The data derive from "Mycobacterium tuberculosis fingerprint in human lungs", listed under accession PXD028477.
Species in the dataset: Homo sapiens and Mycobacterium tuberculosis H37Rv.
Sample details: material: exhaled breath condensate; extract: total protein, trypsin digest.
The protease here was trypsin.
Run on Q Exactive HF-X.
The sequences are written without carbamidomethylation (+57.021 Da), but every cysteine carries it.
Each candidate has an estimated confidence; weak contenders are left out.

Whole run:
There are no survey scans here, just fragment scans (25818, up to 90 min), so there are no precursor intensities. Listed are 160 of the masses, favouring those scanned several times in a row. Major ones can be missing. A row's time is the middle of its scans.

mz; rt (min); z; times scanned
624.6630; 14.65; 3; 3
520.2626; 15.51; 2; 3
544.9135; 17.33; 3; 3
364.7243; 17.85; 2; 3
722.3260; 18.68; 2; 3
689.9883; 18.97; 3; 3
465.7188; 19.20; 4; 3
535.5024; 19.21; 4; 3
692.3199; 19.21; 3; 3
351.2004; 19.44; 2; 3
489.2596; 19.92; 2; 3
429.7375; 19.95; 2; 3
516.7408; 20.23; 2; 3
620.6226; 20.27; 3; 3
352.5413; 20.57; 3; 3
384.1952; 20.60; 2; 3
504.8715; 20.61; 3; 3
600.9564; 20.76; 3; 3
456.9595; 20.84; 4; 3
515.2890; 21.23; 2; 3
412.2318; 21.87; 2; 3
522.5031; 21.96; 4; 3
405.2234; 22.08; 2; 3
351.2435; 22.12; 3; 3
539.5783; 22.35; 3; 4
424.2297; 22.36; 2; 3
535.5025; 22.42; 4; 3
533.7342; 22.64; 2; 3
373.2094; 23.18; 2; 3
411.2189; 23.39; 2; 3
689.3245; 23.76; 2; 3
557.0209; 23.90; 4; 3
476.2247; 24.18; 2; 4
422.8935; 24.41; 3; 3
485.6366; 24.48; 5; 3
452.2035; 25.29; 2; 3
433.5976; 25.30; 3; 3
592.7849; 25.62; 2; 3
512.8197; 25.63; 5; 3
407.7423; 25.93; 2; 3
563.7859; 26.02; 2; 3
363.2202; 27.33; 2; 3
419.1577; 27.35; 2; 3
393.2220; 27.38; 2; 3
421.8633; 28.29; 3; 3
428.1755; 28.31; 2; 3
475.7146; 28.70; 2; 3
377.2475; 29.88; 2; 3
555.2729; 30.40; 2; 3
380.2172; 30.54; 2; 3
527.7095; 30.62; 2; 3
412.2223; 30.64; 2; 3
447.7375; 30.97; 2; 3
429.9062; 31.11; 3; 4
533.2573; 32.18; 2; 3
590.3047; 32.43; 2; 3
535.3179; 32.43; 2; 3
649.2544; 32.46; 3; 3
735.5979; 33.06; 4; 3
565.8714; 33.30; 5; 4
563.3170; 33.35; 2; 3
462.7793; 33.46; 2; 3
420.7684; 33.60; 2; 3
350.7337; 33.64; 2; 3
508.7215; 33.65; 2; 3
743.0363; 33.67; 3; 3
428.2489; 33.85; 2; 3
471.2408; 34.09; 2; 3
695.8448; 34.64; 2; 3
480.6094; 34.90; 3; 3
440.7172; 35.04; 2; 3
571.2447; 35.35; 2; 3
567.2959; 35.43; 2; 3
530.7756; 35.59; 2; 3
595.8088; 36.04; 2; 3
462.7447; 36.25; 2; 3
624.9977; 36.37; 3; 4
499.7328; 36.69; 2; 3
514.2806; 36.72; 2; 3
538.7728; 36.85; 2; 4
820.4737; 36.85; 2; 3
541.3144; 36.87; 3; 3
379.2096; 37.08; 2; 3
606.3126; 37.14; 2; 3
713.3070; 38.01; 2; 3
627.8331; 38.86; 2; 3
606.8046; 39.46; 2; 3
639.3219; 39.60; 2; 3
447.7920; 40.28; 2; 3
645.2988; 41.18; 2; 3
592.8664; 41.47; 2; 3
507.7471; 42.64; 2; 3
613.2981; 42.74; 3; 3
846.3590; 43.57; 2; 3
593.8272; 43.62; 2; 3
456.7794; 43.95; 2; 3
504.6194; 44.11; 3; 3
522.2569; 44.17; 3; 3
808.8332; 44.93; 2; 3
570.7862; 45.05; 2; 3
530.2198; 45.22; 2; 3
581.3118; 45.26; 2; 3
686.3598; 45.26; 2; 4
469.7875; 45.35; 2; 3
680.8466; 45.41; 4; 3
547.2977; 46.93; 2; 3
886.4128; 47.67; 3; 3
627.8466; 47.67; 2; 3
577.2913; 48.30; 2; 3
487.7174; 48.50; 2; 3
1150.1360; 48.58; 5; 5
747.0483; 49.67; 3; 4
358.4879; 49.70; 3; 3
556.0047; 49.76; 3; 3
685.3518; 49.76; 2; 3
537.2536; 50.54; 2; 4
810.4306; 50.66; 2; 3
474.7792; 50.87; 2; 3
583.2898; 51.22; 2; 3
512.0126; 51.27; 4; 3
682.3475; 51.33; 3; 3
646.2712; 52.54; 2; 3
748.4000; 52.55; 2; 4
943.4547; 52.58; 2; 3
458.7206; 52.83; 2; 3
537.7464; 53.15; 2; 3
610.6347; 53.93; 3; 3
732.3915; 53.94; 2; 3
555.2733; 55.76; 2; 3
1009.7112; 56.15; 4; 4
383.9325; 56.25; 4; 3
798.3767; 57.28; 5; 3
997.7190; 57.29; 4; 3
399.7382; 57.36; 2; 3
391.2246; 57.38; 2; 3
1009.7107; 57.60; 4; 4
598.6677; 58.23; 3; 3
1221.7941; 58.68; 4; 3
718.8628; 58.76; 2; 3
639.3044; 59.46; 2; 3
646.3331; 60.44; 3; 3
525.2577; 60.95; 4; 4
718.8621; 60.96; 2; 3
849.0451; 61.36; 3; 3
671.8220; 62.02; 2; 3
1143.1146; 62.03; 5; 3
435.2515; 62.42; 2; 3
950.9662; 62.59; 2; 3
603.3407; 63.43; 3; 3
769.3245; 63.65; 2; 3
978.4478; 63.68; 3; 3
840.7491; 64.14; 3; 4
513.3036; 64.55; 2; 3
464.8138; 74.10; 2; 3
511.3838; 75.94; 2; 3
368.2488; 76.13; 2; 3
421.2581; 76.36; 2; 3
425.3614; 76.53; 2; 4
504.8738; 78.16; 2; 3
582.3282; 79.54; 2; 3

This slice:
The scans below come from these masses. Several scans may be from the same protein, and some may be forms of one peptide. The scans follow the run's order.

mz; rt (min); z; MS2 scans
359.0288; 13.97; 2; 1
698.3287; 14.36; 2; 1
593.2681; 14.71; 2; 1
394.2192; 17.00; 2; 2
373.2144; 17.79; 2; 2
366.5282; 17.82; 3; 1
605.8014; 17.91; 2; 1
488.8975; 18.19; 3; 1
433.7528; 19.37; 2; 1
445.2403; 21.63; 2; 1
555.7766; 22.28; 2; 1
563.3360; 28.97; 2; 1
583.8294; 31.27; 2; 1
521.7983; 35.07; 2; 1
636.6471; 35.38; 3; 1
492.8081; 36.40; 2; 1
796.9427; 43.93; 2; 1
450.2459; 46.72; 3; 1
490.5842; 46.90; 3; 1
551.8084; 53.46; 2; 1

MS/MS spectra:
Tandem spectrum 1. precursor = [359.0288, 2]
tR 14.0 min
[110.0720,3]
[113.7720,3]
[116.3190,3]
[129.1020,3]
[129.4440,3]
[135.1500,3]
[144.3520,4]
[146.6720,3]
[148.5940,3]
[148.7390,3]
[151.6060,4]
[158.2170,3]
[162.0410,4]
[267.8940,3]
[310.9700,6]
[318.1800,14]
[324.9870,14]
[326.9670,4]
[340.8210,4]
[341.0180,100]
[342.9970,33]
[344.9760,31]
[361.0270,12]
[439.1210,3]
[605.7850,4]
Fragment ions: no ion series assigned
Proposed peptides: unidentified

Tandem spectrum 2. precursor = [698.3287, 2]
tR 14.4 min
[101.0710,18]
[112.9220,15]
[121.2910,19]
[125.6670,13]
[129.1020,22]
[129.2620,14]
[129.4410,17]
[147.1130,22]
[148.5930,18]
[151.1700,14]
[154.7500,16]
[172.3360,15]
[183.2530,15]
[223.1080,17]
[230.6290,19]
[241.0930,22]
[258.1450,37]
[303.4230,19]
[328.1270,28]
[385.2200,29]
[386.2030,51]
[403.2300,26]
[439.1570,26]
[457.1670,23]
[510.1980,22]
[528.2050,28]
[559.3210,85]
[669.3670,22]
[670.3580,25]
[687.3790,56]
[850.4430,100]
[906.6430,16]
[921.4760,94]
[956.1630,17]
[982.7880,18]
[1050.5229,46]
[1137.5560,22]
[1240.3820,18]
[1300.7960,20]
Fragment ions:
- 850.4430: y7
- 921.4760: y8
- 559.3210: y5
- 687.3790: y6
- 386.2030: y3-NH3
- 1050.5229: y9
- 258.1450: y2-NH3
- 385.2200: y3-H2O
- 328.1270: b5-H2O
- 528.2050: b7-H2O
- 403.2300: y3
- 670.3580: y6-NH3
- 457.1670: b6-H2O
- 129.1020: y1-H2O
- 1137.5560: y10
- 147.1130: y1
- 241.0930: b4-H2O
- 101.0710: imm Q
Proposed peptides: {"GGSGSEAYQGVQQK": 0.99}
Protein: 6 kDa early secretory antigenic target (esxA, P9WNK7, Mycobacterium tuberculosis)

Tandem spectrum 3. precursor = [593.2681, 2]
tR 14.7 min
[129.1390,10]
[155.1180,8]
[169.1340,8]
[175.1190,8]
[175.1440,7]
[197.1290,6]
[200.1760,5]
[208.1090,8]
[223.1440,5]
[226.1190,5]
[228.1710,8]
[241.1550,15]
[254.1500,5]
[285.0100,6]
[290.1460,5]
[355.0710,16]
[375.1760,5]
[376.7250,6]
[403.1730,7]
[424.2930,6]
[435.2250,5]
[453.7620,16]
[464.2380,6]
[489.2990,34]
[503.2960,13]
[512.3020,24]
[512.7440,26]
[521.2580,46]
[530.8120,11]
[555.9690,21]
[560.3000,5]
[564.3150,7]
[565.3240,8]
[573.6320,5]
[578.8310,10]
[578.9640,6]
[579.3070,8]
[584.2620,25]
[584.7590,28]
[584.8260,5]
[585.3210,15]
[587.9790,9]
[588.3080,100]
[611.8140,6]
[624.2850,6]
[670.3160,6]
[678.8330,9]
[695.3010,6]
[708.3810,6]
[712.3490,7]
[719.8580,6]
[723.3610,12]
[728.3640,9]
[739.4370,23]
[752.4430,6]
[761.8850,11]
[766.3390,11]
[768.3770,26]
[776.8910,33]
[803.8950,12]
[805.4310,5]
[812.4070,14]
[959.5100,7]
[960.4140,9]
Fragment ions:
- 584.7590: precursor-NH3^2+
- 584.2620: precursor-H2O^2+
- 766.3390: y6
- 960.4140: y8
- 175.1190: y1
- 208.1090: b2-H2O
- 403.1730: b4-NH3
- 695.3010: y5
- 290.1460: y2
- 226.1190: b2
- 375.1760: b7-H2O^2+
Proposed peptides: {"QPGHAEFEDR": 0.90}
Protein: Succinate--CoA ligase [ADP-forming] subunit beta (sucC, P9WGC5, Mycobacterium tuberculosis)

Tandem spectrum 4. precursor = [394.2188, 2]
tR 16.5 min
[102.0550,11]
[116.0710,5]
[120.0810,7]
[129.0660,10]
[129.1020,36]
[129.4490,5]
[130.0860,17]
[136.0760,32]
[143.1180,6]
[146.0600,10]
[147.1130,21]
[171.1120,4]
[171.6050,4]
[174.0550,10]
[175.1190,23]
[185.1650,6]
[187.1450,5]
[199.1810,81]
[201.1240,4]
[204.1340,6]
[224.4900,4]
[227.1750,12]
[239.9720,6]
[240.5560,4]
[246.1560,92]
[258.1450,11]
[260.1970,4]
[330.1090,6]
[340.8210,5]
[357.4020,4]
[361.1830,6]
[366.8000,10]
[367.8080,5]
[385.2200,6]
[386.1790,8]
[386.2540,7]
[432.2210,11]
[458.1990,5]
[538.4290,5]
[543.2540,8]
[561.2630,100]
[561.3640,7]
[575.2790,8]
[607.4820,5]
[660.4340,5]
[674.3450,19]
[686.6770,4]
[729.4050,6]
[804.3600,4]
Fragment ions:
- 561.2630: y5
- 246.1560: y2
- 199.1810: a2
- 175.1190: y1
- 674.3450: y6
- 227.1750: b2
- 102.0550: imm E
- 432.2210: y4
- 543.2540: y5-H2O
- 361.1830: y3
Proposed peptides: {"LIEADAR": 0.99}
Protein: L-cysteine desulfhydrase Cds1 (cds1, O69652, Mycobacterium tuberculosis)

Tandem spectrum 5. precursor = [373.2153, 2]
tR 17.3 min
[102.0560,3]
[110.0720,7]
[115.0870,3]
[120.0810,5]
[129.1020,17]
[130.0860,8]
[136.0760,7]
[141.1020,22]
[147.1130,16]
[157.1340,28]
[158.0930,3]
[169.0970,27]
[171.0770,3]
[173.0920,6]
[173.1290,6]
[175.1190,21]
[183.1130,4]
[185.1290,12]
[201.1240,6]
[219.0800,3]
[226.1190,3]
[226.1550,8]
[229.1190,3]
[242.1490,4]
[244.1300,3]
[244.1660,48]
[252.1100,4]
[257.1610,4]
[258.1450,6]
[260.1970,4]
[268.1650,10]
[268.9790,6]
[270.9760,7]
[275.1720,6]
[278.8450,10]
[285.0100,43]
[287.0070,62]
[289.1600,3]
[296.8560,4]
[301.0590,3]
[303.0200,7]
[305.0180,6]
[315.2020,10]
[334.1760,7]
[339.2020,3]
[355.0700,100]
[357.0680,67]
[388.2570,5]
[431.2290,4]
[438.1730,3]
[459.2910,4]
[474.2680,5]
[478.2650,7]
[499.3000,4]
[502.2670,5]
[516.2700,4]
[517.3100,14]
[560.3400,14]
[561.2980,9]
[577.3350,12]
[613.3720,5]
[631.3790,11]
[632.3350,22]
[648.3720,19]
Fragment ions:
- 244.1660: y2
- 169.0970: b2
- 141.1020: a2
- 648.3720: y6
- 129.1020: y1-H2O
- 147.1130: y1
- 577.3350: y5
- 315.2020: y3
- 268.1650: b3
- 130.0860: y1-NH3
- 226.1550: y2-H2O
- 478.2650: y4
- 334.1760: int. AVY
- 136.0760: imm Y
- 502.2670: b5
- 474.2680: a5
- 431.2290: b4
Proposed peptides: {"PAVYAPK": 0.99}
Protein: 3-oxoacyl-[acyl-carrier-protein] synthase 2 (kasB, P9WQD7, Mycobacterium tuberculosis)

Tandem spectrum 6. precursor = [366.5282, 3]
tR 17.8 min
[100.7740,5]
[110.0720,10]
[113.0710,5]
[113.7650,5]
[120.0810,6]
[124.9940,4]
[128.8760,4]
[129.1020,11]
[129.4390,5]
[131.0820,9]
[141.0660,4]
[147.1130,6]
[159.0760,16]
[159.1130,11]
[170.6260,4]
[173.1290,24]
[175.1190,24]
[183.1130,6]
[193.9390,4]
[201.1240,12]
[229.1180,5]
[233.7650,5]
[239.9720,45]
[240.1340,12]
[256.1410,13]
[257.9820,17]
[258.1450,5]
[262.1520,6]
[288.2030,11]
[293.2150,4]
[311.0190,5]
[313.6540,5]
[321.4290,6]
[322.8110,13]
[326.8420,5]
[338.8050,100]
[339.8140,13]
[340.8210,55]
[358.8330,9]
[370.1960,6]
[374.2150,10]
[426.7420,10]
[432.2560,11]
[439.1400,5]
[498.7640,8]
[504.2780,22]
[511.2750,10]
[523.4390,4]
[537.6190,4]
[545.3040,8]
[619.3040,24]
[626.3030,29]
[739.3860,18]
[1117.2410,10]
Fragment ions:
- 626.3030: y5
- 175.1190: y1
- 739.3860: y6
- 159.0760: b2
- 256.1410: y4^2+
- 240.1340: int. GSL-H2O
- 110.0720: imm H
- 374.2150: y3
- 426.7420: y7^2+
- 511.2750: y4
- 131.0820: a2
- 498.7640: y9^2+
- 370.1960: y6^2+
- 313.6540: y5^2+
- 258.1450: int. GSL
- 141.0660: b2-H2O
Proposed peptides: {"TGSLLDHAQR": 0.99}
Protein: Protein translocase subunit SecA 2 (secA2, P9WGP3, Mycobacterium tuberculosis)

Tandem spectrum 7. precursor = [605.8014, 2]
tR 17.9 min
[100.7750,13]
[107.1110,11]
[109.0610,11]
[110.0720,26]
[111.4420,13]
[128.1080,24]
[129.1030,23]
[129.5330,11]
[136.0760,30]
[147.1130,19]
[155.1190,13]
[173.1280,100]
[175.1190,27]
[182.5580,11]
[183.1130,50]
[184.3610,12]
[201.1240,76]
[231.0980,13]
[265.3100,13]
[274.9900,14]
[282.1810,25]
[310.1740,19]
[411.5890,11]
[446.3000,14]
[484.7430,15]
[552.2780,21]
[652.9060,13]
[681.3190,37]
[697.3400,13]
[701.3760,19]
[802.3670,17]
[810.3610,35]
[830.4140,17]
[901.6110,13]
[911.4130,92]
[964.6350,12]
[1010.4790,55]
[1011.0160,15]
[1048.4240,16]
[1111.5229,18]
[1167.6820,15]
Fragment ions:
- 173.1280: a2
- 911.4130: y8
- 201.1240: b2
- 1010.4790: y9
- 183.1130: b2-H2O
- 681.3190: y6
- 810.3610: y7
- 136.0760: imm Y
- 282.1810: b3-H2O
- 129.1030: y1-H2O
- 552.2780: y5
- 310.1740: y2
- 147.1130: y1
- 1111.5229: y10
- 231.0980: int. TE
Proposed peptides: {"VTVTEEGGQYK": 0.99}
Protein: Uncharacterized protein Rv1363c (Rv1363c, P9WLZ9, Mycobacterium tuberculosis)

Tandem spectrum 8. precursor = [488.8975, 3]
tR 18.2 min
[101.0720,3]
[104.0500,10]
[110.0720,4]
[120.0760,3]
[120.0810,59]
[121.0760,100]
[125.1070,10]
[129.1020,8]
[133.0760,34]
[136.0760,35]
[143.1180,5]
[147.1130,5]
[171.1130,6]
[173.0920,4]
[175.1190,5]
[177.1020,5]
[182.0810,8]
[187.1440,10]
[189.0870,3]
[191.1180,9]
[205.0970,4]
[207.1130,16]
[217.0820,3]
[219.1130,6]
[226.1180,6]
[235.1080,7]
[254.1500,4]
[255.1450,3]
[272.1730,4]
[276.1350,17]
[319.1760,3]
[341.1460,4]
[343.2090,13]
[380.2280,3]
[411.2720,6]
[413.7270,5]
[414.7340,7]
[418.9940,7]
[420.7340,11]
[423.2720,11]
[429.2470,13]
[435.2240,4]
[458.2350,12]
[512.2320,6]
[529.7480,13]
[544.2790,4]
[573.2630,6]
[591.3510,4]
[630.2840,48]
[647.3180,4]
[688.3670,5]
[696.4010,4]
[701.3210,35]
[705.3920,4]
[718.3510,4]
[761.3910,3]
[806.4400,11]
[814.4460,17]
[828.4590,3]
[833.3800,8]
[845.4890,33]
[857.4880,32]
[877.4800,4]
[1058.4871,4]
Fragment ions:
- 630.2840: y5-NH3
- 701.3210: y6-NH3
- 136.0760: imm Y
- 207.1130: a2
- 529.7480: y9^2+
- 833.3800: y7
- 129.1020: y1-H2O
- 235.1080: b2
- 147.1130: y1
- 718.3510: y6
- 1058.4871: y9
- 110.0720: imm H
- 647.3180: y5
- 341.1460: int. PQD
- 101.0720: imm Q
Proposed peptides: {"YAATPQDAYEHAK": 0.99}
Protein: Succinate--CoA ligase [ADP-forming] subunit beta (sucC, P9WGC5, Mycobacterium tuberculosis)

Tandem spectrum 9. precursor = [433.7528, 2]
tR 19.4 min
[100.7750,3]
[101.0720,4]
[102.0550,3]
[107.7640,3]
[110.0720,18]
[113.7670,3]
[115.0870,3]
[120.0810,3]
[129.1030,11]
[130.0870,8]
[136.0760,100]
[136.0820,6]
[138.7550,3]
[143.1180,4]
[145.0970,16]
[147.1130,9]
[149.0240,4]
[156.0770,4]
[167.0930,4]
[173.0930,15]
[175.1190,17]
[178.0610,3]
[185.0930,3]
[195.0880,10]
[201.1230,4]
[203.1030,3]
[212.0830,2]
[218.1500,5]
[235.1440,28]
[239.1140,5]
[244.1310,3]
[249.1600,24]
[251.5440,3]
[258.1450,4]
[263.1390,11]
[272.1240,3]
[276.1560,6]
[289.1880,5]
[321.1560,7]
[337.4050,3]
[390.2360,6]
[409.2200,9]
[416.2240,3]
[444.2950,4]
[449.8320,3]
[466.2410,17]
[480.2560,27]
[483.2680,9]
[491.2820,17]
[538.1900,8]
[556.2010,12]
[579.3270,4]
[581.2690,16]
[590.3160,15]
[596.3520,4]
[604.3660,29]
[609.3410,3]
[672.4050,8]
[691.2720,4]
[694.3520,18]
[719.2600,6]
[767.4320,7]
Fragment ions:
- 136.0760: imm Y
- 604.3660: y6
- 235.1440: a2
- 491.2820: y5
- 129.1030: y1-H2O
- 263.1390: b2
- 147.1130: y1
- 130.0870: y1-NH3
- 767.4320: y7
- 390.2360: y4
- 289.1880: y3
- 218.1500: y2
- 201.1230: y2-NH3
- 244.1310: int. TAA
Proposed peptides: {"VYITTAAK": 0.99}
Protein: Protein translocase subunit SecA 2 (secA2, P9WGP3, Mycobacterium tuberculosis)
Probable second peptide in the scan: HTDSDYVAAYR, 3+, precursor 433.20. Ions: y1 175.1190, b2 239.1140, y3 409.2200, y4 480.2560, b5 556.2010, y5 579.3270, b6 719.2600

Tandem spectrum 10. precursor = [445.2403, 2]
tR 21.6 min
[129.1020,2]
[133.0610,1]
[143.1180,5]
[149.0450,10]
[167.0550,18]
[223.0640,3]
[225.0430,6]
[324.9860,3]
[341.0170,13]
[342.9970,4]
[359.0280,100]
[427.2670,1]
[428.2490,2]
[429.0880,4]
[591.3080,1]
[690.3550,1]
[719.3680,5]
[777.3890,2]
Fragment ions:
- 719.3680: y7
- 143.1180: a2
- 591.3080: y5
Proposed peptides: {"GIGASDLTR": 0.90}
Protein: Probable transcriptional regulatory protein (Possibly ArsR-family) (Rv0576, O53773, Mycobacterium tuberculosis)

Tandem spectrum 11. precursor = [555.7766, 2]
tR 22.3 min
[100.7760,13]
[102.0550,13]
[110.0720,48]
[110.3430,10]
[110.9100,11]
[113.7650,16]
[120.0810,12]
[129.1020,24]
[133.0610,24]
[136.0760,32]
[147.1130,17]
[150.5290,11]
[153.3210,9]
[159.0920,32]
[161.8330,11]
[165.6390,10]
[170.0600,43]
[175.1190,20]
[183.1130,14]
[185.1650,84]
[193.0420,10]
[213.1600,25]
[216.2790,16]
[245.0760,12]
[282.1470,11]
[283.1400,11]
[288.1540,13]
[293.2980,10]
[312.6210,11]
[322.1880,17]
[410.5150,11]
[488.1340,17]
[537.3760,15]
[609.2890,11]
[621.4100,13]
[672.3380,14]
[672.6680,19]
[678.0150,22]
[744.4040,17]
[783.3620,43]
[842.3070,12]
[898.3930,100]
Fragment ions:
- 898.3930: y8
- 185.1650: a2
- 783.3620: y7
- 213.1600: b2
- 175.1190: y1
- 322.1880: y2
- 102.0550: imm E
- 120.0810: imm F
Proposed peptides: {"VIDSSTGEFR": 0.98}
Protein: Uncharacterized protein Rv1363c (Rv1363c, P9WLZ9, Mycobacterium tuberculosis)

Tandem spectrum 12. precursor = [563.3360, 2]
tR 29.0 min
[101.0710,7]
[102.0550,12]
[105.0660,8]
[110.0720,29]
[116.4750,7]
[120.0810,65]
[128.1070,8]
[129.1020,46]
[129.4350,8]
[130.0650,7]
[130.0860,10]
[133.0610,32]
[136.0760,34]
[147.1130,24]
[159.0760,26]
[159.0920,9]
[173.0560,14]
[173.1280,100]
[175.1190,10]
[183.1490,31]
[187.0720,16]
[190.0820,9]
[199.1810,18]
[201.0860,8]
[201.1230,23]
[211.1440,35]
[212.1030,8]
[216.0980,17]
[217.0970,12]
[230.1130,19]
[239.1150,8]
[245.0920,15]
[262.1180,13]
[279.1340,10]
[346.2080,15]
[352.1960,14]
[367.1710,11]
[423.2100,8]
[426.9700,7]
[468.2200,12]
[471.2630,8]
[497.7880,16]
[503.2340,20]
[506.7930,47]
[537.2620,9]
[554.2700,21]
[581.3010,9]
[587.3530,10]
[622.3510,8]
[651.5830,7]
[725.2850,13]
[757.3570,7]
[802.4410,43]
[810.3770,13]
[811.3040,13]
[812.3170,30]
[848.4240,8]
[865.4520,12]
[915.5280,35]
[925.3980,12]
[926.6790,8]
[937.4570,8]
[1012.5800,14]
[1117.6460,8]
Fragment ions:
- 506.7930: y9^2+
- 129.1020: y1-H2O
- 802.4410: y7
- 211.1440: b2
- 915.5280: y8
- 183.1490: a2
- 147.1130: y1
- 497.7880: y9-H2O^2+
- 346.2080: y3
- 1012.5800: y9
- 587.3530: y5
- 130.0860: y1-NH3
- 101.0710: imm Q
Proposed peptides: {"IPLSQLQAQK": 0.75, "IPITGSNPKAK": 0.25}
Protein: Enoyl-CoA hydratase EchA2 (Enoyl hydrase) (Unsaturated acyl-CoA hydratase) (Crotonase) (echA2, O07179, Mycobacterium tuberculosis), if the peptide is right

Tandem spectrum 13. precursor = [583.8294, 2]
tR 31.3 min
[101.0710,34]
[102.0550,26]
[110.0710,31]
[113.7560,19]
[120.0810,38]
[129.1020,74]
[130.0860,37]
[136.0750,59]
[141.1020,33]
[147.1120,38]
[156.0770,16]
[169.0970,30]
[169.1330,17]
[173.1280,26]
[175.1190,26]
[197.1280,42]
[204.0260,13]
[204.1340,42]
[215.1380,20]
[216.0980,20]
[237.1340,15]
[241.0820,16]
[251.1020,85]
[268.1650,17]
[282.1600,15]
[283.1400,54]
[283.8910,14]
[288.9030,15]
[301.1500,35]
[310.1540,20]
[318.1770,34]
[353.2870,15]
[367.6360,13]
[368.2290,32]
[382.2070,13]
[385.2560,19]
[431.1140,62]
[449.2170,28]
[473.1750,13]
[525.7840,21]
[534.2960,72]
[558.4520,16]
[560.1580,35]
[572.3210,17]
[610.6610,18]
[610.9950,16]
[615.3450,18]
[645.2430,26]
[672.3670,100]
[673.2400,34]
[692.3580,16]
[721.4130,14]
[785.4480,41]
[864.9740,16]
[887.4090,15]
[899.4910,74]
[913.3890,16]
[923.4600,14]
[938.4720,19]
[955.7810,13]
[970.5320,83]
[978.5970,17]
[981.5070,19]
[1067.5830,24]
Fragment ions:
- 672.3670: y6
- 970.5320: y9
- 899.4910: y8
- 534.2960: y10^2+
- 283.1400: int. PAN
- 197.1280: b2
- 785.4480: y7
- 368.2290: y3-NH3
- 102.0550: imm E
- 175.1190: y1
- 1067.5830: y10
- 525.7840: y10-NH3^2+
- 385.2560: y3
- 615.3450: y5
- 169.1330: a2
- 268.1650: b3
- 382.2070: b4
Proposed peptides: {"VPANLGTEPLR": 0.99}
Protein: Conserved protein (Rv1194c, O05296, Mycobacterium tuberculosis)

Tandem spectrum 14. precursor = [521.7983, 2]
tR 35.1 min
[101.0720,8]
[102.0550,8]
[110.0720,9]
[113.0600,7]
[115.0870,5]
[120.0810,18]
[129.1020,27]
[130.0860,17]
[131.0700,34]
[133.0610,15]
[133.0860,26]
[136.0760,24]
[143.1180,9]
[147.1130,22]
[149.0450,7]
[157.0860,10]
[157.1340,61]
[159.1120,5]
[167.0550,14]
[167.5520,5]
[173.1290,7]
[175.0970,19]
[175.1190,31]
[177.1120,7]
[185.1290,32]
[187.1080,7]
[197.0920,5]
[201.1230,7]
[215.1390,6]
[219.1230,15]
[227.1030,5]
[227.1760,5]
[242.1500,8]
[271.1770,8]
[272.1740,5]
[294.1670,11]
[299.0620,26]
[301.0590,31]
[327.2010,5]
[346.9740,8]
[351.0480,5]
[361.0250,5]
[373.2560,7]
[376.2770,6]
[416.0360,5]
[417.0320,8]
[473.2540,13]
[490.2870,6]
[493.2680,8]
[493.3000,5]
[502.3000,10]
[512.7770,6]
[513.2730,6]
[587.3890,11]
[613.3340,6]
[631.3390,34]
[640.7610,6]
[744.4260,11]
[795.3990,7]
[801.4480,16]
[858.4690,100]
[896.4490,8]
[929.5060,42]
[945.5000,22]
Fragment ions:
- 858.4690: y8
- 157.1340: a2
- 929.5060: y9
- 631.3390: y5
- 185.1290: b2
- 175.1190: y1
- 801.4480: y7
- 744.4260: y6
- 502.3000: y4
- 242.1500: b3
- 102.0550: imm E
- 373.2560: y3
- 613.3340: y5-H2O
Proposed peptides: {"LAGGIEEVVR": 0.99}
Protein: Probable O-antigen/lipopolysaccharide transport ATP-binding protein ABC transporter RfbE (rfbE, P72047, Mycobacterium tuberculosis)

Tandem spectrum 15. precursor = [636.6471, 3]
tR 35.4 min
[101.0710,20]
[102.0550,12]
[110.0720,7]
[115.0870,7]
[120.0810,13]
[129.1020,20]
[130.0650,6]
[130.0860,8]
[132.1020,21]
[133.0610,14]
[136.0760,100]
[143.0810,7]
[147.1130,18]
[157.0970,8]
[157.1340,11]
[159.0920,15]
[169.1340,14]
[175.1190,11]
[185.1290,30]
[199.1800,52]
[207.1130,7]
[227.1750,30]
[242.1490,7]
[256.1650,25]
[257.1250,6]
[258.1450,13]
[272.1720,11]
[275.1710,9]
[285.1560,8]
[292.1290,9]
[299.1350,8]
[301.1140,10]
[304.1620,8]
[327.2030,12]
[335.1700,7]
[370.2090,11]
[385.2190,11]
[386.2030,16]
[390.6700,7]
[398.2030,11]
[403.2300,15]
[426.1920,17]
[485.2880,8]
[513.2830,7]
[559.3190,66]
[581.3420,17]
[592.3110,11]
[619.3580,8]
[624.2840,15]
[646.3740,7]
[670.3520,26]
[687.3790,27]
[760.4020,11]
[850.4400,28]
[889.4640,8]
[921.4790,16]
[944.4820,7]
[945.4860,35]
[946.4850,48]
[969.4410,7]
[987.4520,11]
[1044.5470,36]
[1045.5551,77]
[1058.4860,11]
Against scan 2, the neutral mass is about 512.28 Da heavier. The peaks in common include scan 2's y1, y3, y5, y6, y7 and y8.
Fragment ions:
- 136.0760: imm Y
- 559.3190: y5
- 185.1290: b2
- 850.4400: y7
- 687.3790: y6
- 670.3520: y6-NH3
- 256.1650: b3
- 101.0710: imm Q
- 129.1020: y1-H2O
- 147.1130: y1
- 386.2030: y3-NH3
- 921.4790: y8
- 159.0920: imm W
- 403.2300: y3
- 258.1450: y2-NH3
- 102.0550: imm E
- 327.2030: b4
- 987.4520: b11
- 385.2190: y3-H2O
- 157.1340: a2
- 1058.4860: b12
- 292.1290: int. YQ
- 275.1710: y2
- 285.1560: int. QGV
- 130.0860: y1-NH3
- 485.2880: a5
- 157.0970: int. GV
- 143.0810: int. AA
- 115.0870: int. AA-CO
- 513.2830: b5
- 969.4410: b11-H2O
- 257.1250: int. QQ
Proposed peptides: {"LAAAWGGSGSEAYQGVQQK": 0.99}
Protein: 6 kDa early secretory antigenic target (esxA, P9WNK7, Mycobacterium tuberculosis)

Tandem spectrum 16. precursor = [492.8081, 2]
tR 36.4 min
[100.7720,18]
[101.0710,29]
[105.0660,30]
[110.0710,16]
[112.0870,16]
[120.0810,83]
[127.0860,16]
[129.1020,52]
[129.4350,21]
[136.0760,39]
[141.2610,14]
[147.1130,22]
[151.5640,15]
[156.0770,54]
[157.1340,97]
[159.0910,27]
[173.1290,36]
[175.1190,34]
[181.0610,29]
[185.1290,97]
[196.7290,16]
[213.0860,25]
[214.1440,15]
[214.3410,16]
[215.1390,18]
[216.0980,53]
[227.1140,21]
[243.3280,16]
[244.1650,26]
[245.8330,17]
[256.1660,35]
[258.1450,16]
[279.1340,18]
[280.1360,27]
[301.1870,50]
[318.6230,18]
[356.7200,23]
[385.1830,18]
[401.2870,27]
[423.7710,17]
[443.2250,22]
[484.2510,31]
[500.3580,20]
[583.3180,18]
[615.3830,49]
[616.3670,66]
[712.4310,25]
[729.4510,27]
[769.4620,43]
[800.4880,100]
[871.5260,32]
Fragment ions:
- 800.4880: y8
- 185.1290: b2
- 157.1340: a2
- 616.3670: y6
- 129.1020: y1-H2O
- 301.1870: y3
- 256.1660: b3
- 871.5260: y9
- 729.4510: y7
- 244.1650: y2
- 712.4310: y7-NH3
- 356.7200: y7-NH3^2+
- 147.1130: y1
Proposed peptides: {"LAAITTLGPK": 0.99}
Protein: Bifunctional lipase/adenylate cyclase LipJ (lipJ, O07732, Mycobacterium tuberculosis)
Probable second peptide in the scan: TDGPDVLLR, 2+, precursor 493.27. Ions: y1 175.1190, y3 401.2870, y4 500.3580, y5 615.3830, y7 769.4620

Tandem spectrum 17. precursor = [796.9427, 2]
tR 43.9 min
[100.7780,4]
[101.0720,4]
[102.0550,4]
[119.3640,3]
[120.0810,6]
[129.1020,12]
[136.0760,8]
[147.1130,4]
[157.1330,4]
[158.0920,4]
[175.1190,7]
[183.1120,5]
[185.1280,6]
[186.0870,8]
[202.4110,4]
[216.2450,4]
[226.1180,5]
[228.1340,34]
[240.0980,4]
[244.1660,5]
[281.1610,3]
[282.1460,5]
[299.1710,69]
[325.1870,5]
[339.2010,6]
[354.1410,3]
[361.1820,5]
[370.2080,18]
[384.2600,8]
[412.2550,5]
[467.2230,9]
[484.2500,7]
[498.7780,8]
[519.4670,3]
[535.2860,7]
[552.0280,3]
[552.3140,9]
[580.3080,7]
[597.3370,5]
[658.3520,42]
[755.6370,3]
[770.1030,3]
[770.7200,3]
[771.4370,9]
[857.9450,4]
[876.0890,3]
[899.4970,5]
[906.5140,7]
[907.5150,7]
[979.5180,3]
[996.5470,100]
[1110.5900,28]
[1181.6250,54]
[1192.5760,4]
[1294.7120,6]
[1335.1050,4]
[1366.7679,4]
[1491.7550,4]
Fragment ions:
- 996.5470: y9
- 299.1710: b3
- 1181.6250: y11
- 658.3520: y6
- 228.1340: b2
- 1110.5900: y10
- 370.2080: int. NAIA
- 771.4370: y7
- 384.2600: a4
- 186.0870: int. NA
- 498.7780: y9^2+
- 175.1190: y1
- 580.3080: b6-NH3
- 185.1280: int. AI
- 1294.7120: y12
- 339.2010: int. PQL
- 226.1180: int. PQ
- 412.2550: b4
- 597.3370: b6
- 899.4970: y8
- 282.1460: b3-NH3
- 361.1820: y3
- 157.1330: int. AI-CO
- 102.0550: imm E
- 101.0720: imm Q
- 158.0920: y1-NH3
- 979.5180: y9-NH3
- 281.1610: b3-H2O
Proposed peptides: {"INAIANPQLPTVGER": 0.99}
Protein: Polyribonucleotide nucleotidyltransferase (pnp, P9WI57, Mycobacterium tuberculosis)

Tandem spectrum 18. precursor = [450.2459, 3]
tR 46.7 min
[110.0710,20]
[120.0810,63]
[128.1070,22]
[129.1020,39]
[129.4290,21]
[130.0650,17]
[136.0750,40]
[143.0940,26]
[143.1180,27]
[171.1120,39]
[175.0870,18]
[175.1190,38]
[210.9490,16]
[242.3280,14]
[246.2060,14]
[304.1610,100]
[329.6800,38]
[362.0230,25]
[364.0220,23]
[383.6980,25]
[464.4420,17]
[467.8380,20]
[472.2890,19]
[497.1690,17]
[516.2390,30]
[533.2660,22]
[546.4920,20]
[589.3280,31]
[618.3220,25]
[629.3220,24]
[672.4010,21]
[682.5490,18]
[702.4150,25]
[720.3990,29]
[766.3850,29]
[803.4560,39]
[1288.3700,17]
Fragment ions:
- 304.1610: y2
- 171.1120: b2
- 175.1190: y1
- 516.2390: y4
- 766.3850: y6
- 720.3990: b7
- 143.1180: a2
- 618.3220: y11^2+
- 383.6980: y6^2+
- 629.3220: y5
- 533.2660: y9^2+
- 110.0710: imm H
Proposed peptides: {"IGLGEIHLPDER": 0.99}
Protein: Trehalose monomycolate exporter MmpL3 (mmpL3, P9WJV5, Mycobacterium tuberculosis)

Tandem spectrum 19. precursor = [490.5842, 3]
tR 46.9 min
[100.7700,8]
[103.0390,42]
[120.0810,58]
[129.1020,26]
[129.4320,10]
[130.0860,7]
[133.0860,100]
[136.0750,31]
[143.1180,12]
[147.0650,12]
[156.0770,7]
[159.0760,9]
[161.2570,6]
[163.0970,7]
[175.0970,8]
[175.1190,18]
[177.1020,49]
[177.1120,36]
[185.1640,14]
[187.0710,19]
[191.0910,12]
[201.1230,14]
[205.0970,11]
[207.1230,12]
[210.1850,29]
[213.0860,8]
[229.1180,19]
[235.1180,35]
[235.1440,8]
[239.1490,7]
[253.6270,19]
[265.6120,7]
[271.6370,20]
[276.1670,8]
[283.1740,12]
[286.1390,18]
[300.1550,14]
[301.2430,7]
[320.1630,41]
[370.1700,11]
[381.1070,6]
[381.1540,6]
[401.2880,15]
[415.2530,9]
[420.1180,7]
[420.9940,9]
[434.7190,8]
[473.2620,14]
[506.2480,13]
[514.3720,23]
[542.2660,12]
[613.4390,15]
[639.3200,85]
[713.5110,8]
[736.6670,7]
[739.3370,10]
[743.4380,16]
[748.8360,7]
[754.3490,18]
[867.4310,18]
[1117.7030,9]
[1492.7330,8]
Fragment ions:
- 639.3200: y5
- 120.0810: imm F
- 177.1020: a2
- 320.1630: y5^2+
- 271.6370: y4^2+
- 754.3490: y6
- 867.4310: y7
- 286.1390: int. DAV
- 175.1190: y1
- 300.1550: int. IDA
- 542.2660: y4
- 205.0970: b2
- 276.1670: y2
Proposed peptides: {"GFIDAVIDPHETR": 0.99}
Protein: Biotin-dependent long chain acyl-coenzyme A carboxylase beta4 subunit (accD4, O53578, Mycobacterium tuberculosis)
Probable second peptide in the scan: RHPDYSVVLLLR, 3+, precursor 489.95. Ions: y3 401.2880, b4 506.2480, y4 514.3720, y5 613.4390

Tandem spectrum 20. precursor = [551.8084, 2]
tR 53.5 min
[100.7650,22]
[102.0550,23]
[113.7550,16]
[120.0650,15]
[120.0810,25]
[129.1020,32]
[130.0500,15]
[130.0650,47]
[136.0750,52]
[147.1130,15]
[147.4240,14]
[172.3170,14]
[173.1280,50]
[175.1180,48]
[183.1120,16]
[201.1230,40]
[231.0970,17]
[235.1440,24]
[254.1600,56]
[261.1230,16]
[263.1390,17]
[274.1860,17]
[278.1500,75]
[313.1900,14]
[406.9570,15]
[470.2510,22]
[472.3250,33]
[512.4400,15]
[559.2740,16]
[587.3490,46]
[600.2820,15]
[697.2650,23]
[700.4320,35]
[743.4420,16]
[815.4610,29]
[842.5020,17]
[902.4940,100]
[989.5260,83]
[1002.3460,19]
Fragment ions:
- 902.4940: y8
- 989.5260: y9
- 173.1280: a2
- 175.1180: y1
- 587.3490: y5
- 201.1230: b2
- 700.4320: y6
- 472.3250: y4
- 815.4610: y7
- 183.1120: b2-H2O
Proposed peptides: {"LSSDLDALLR": 0.99}
Protein: ECF RNA polymerase sigma factor SigK (sigK, P9WGH7, Mycobacterium tuberculosis)

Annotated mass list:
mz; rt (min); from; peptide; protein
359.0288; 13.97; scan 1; unassigned; -
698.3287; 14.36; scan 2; GGSGSEAYQGVQQK; esxA
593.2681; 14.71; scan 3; QPGHAEFEDR; sucC
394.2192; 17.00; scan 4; LIEADAR; cds1
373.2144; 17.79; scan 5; PAVYAPK; kasB
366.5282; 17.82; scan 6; TGSLLDHAQR; secA2
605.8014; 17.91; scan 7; VTVTEEGGQYK; Rv1363c
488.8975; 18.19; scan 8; YAATPQDAYEHAK; sucC
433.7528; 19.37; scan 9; VYITTAAK; secA2
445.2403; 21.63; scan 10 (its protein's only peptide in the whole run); GIGASDLTR; Probable transcriptional regulatory protein (Possibly ArsR-family) (O53773) (rests on one peptide)
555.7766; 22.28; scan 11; VIDSSTGEFR; Rv1363c
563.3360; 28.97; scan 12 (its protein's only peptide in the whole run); IPLSQLQAQK (uncertain); echA2, if the peptide is right (rests on one peptide)
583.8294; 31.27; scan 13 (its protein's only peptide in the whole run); VPANLGTEPLR; Conserved protein (O05296) (rests on one peptide)
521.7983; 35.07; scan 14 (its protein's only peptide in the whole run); LAGGIEEVVR; rfbE (rests on one peptide)
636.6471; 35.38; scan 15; LAAAWGGSGSEAYQGVQQK; esxA
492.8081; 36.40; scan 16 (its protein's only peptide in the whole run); LAAITTLGPK; lipJ (rests on one peptide)
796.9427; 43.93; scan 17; INAIANPQLPTVGER; pnp
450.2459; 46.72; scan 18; IGLGEIHLPDER; mmpL3
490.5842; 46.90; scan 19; GFIDAVIDPHETR; accD4
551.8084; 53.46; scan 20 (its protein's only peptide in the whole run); LSSDLDALLR; sigK (rests on one peptide)

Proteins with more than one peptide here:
- Scans 2 and 15: 2 peptides of 6 kDa early secretory antigenic target (esxA, P9WNK7, Mycobacterium tuberculosis). These scans cover residues 39-57 of its 95 residues.
- Scans 3 and 8: 2 peptides of Succinate--CoA ligase [ADP-forming] subunit beta (sucC, P9WGC5, Mycobacterium tuberculosis). These scans cover residues 61-73 and 218-227 of its 387 residues.
- Scans 6 and 9: 2 peptides of Protein translocase subunit SecA 2 (secA2, P9WGP3, Mycobacterium tuberculosis). These scans cover residues 450-457 and 620-629 of its 808 residues.
- Scans 7 and 11: 2 peptides of Uncharacterized protein Rv1363c (Rv1363c, P9WLZ9, Mycobacterium tuberculosis). These scans cover residues 169-178 and 243-253 of its 261 residues.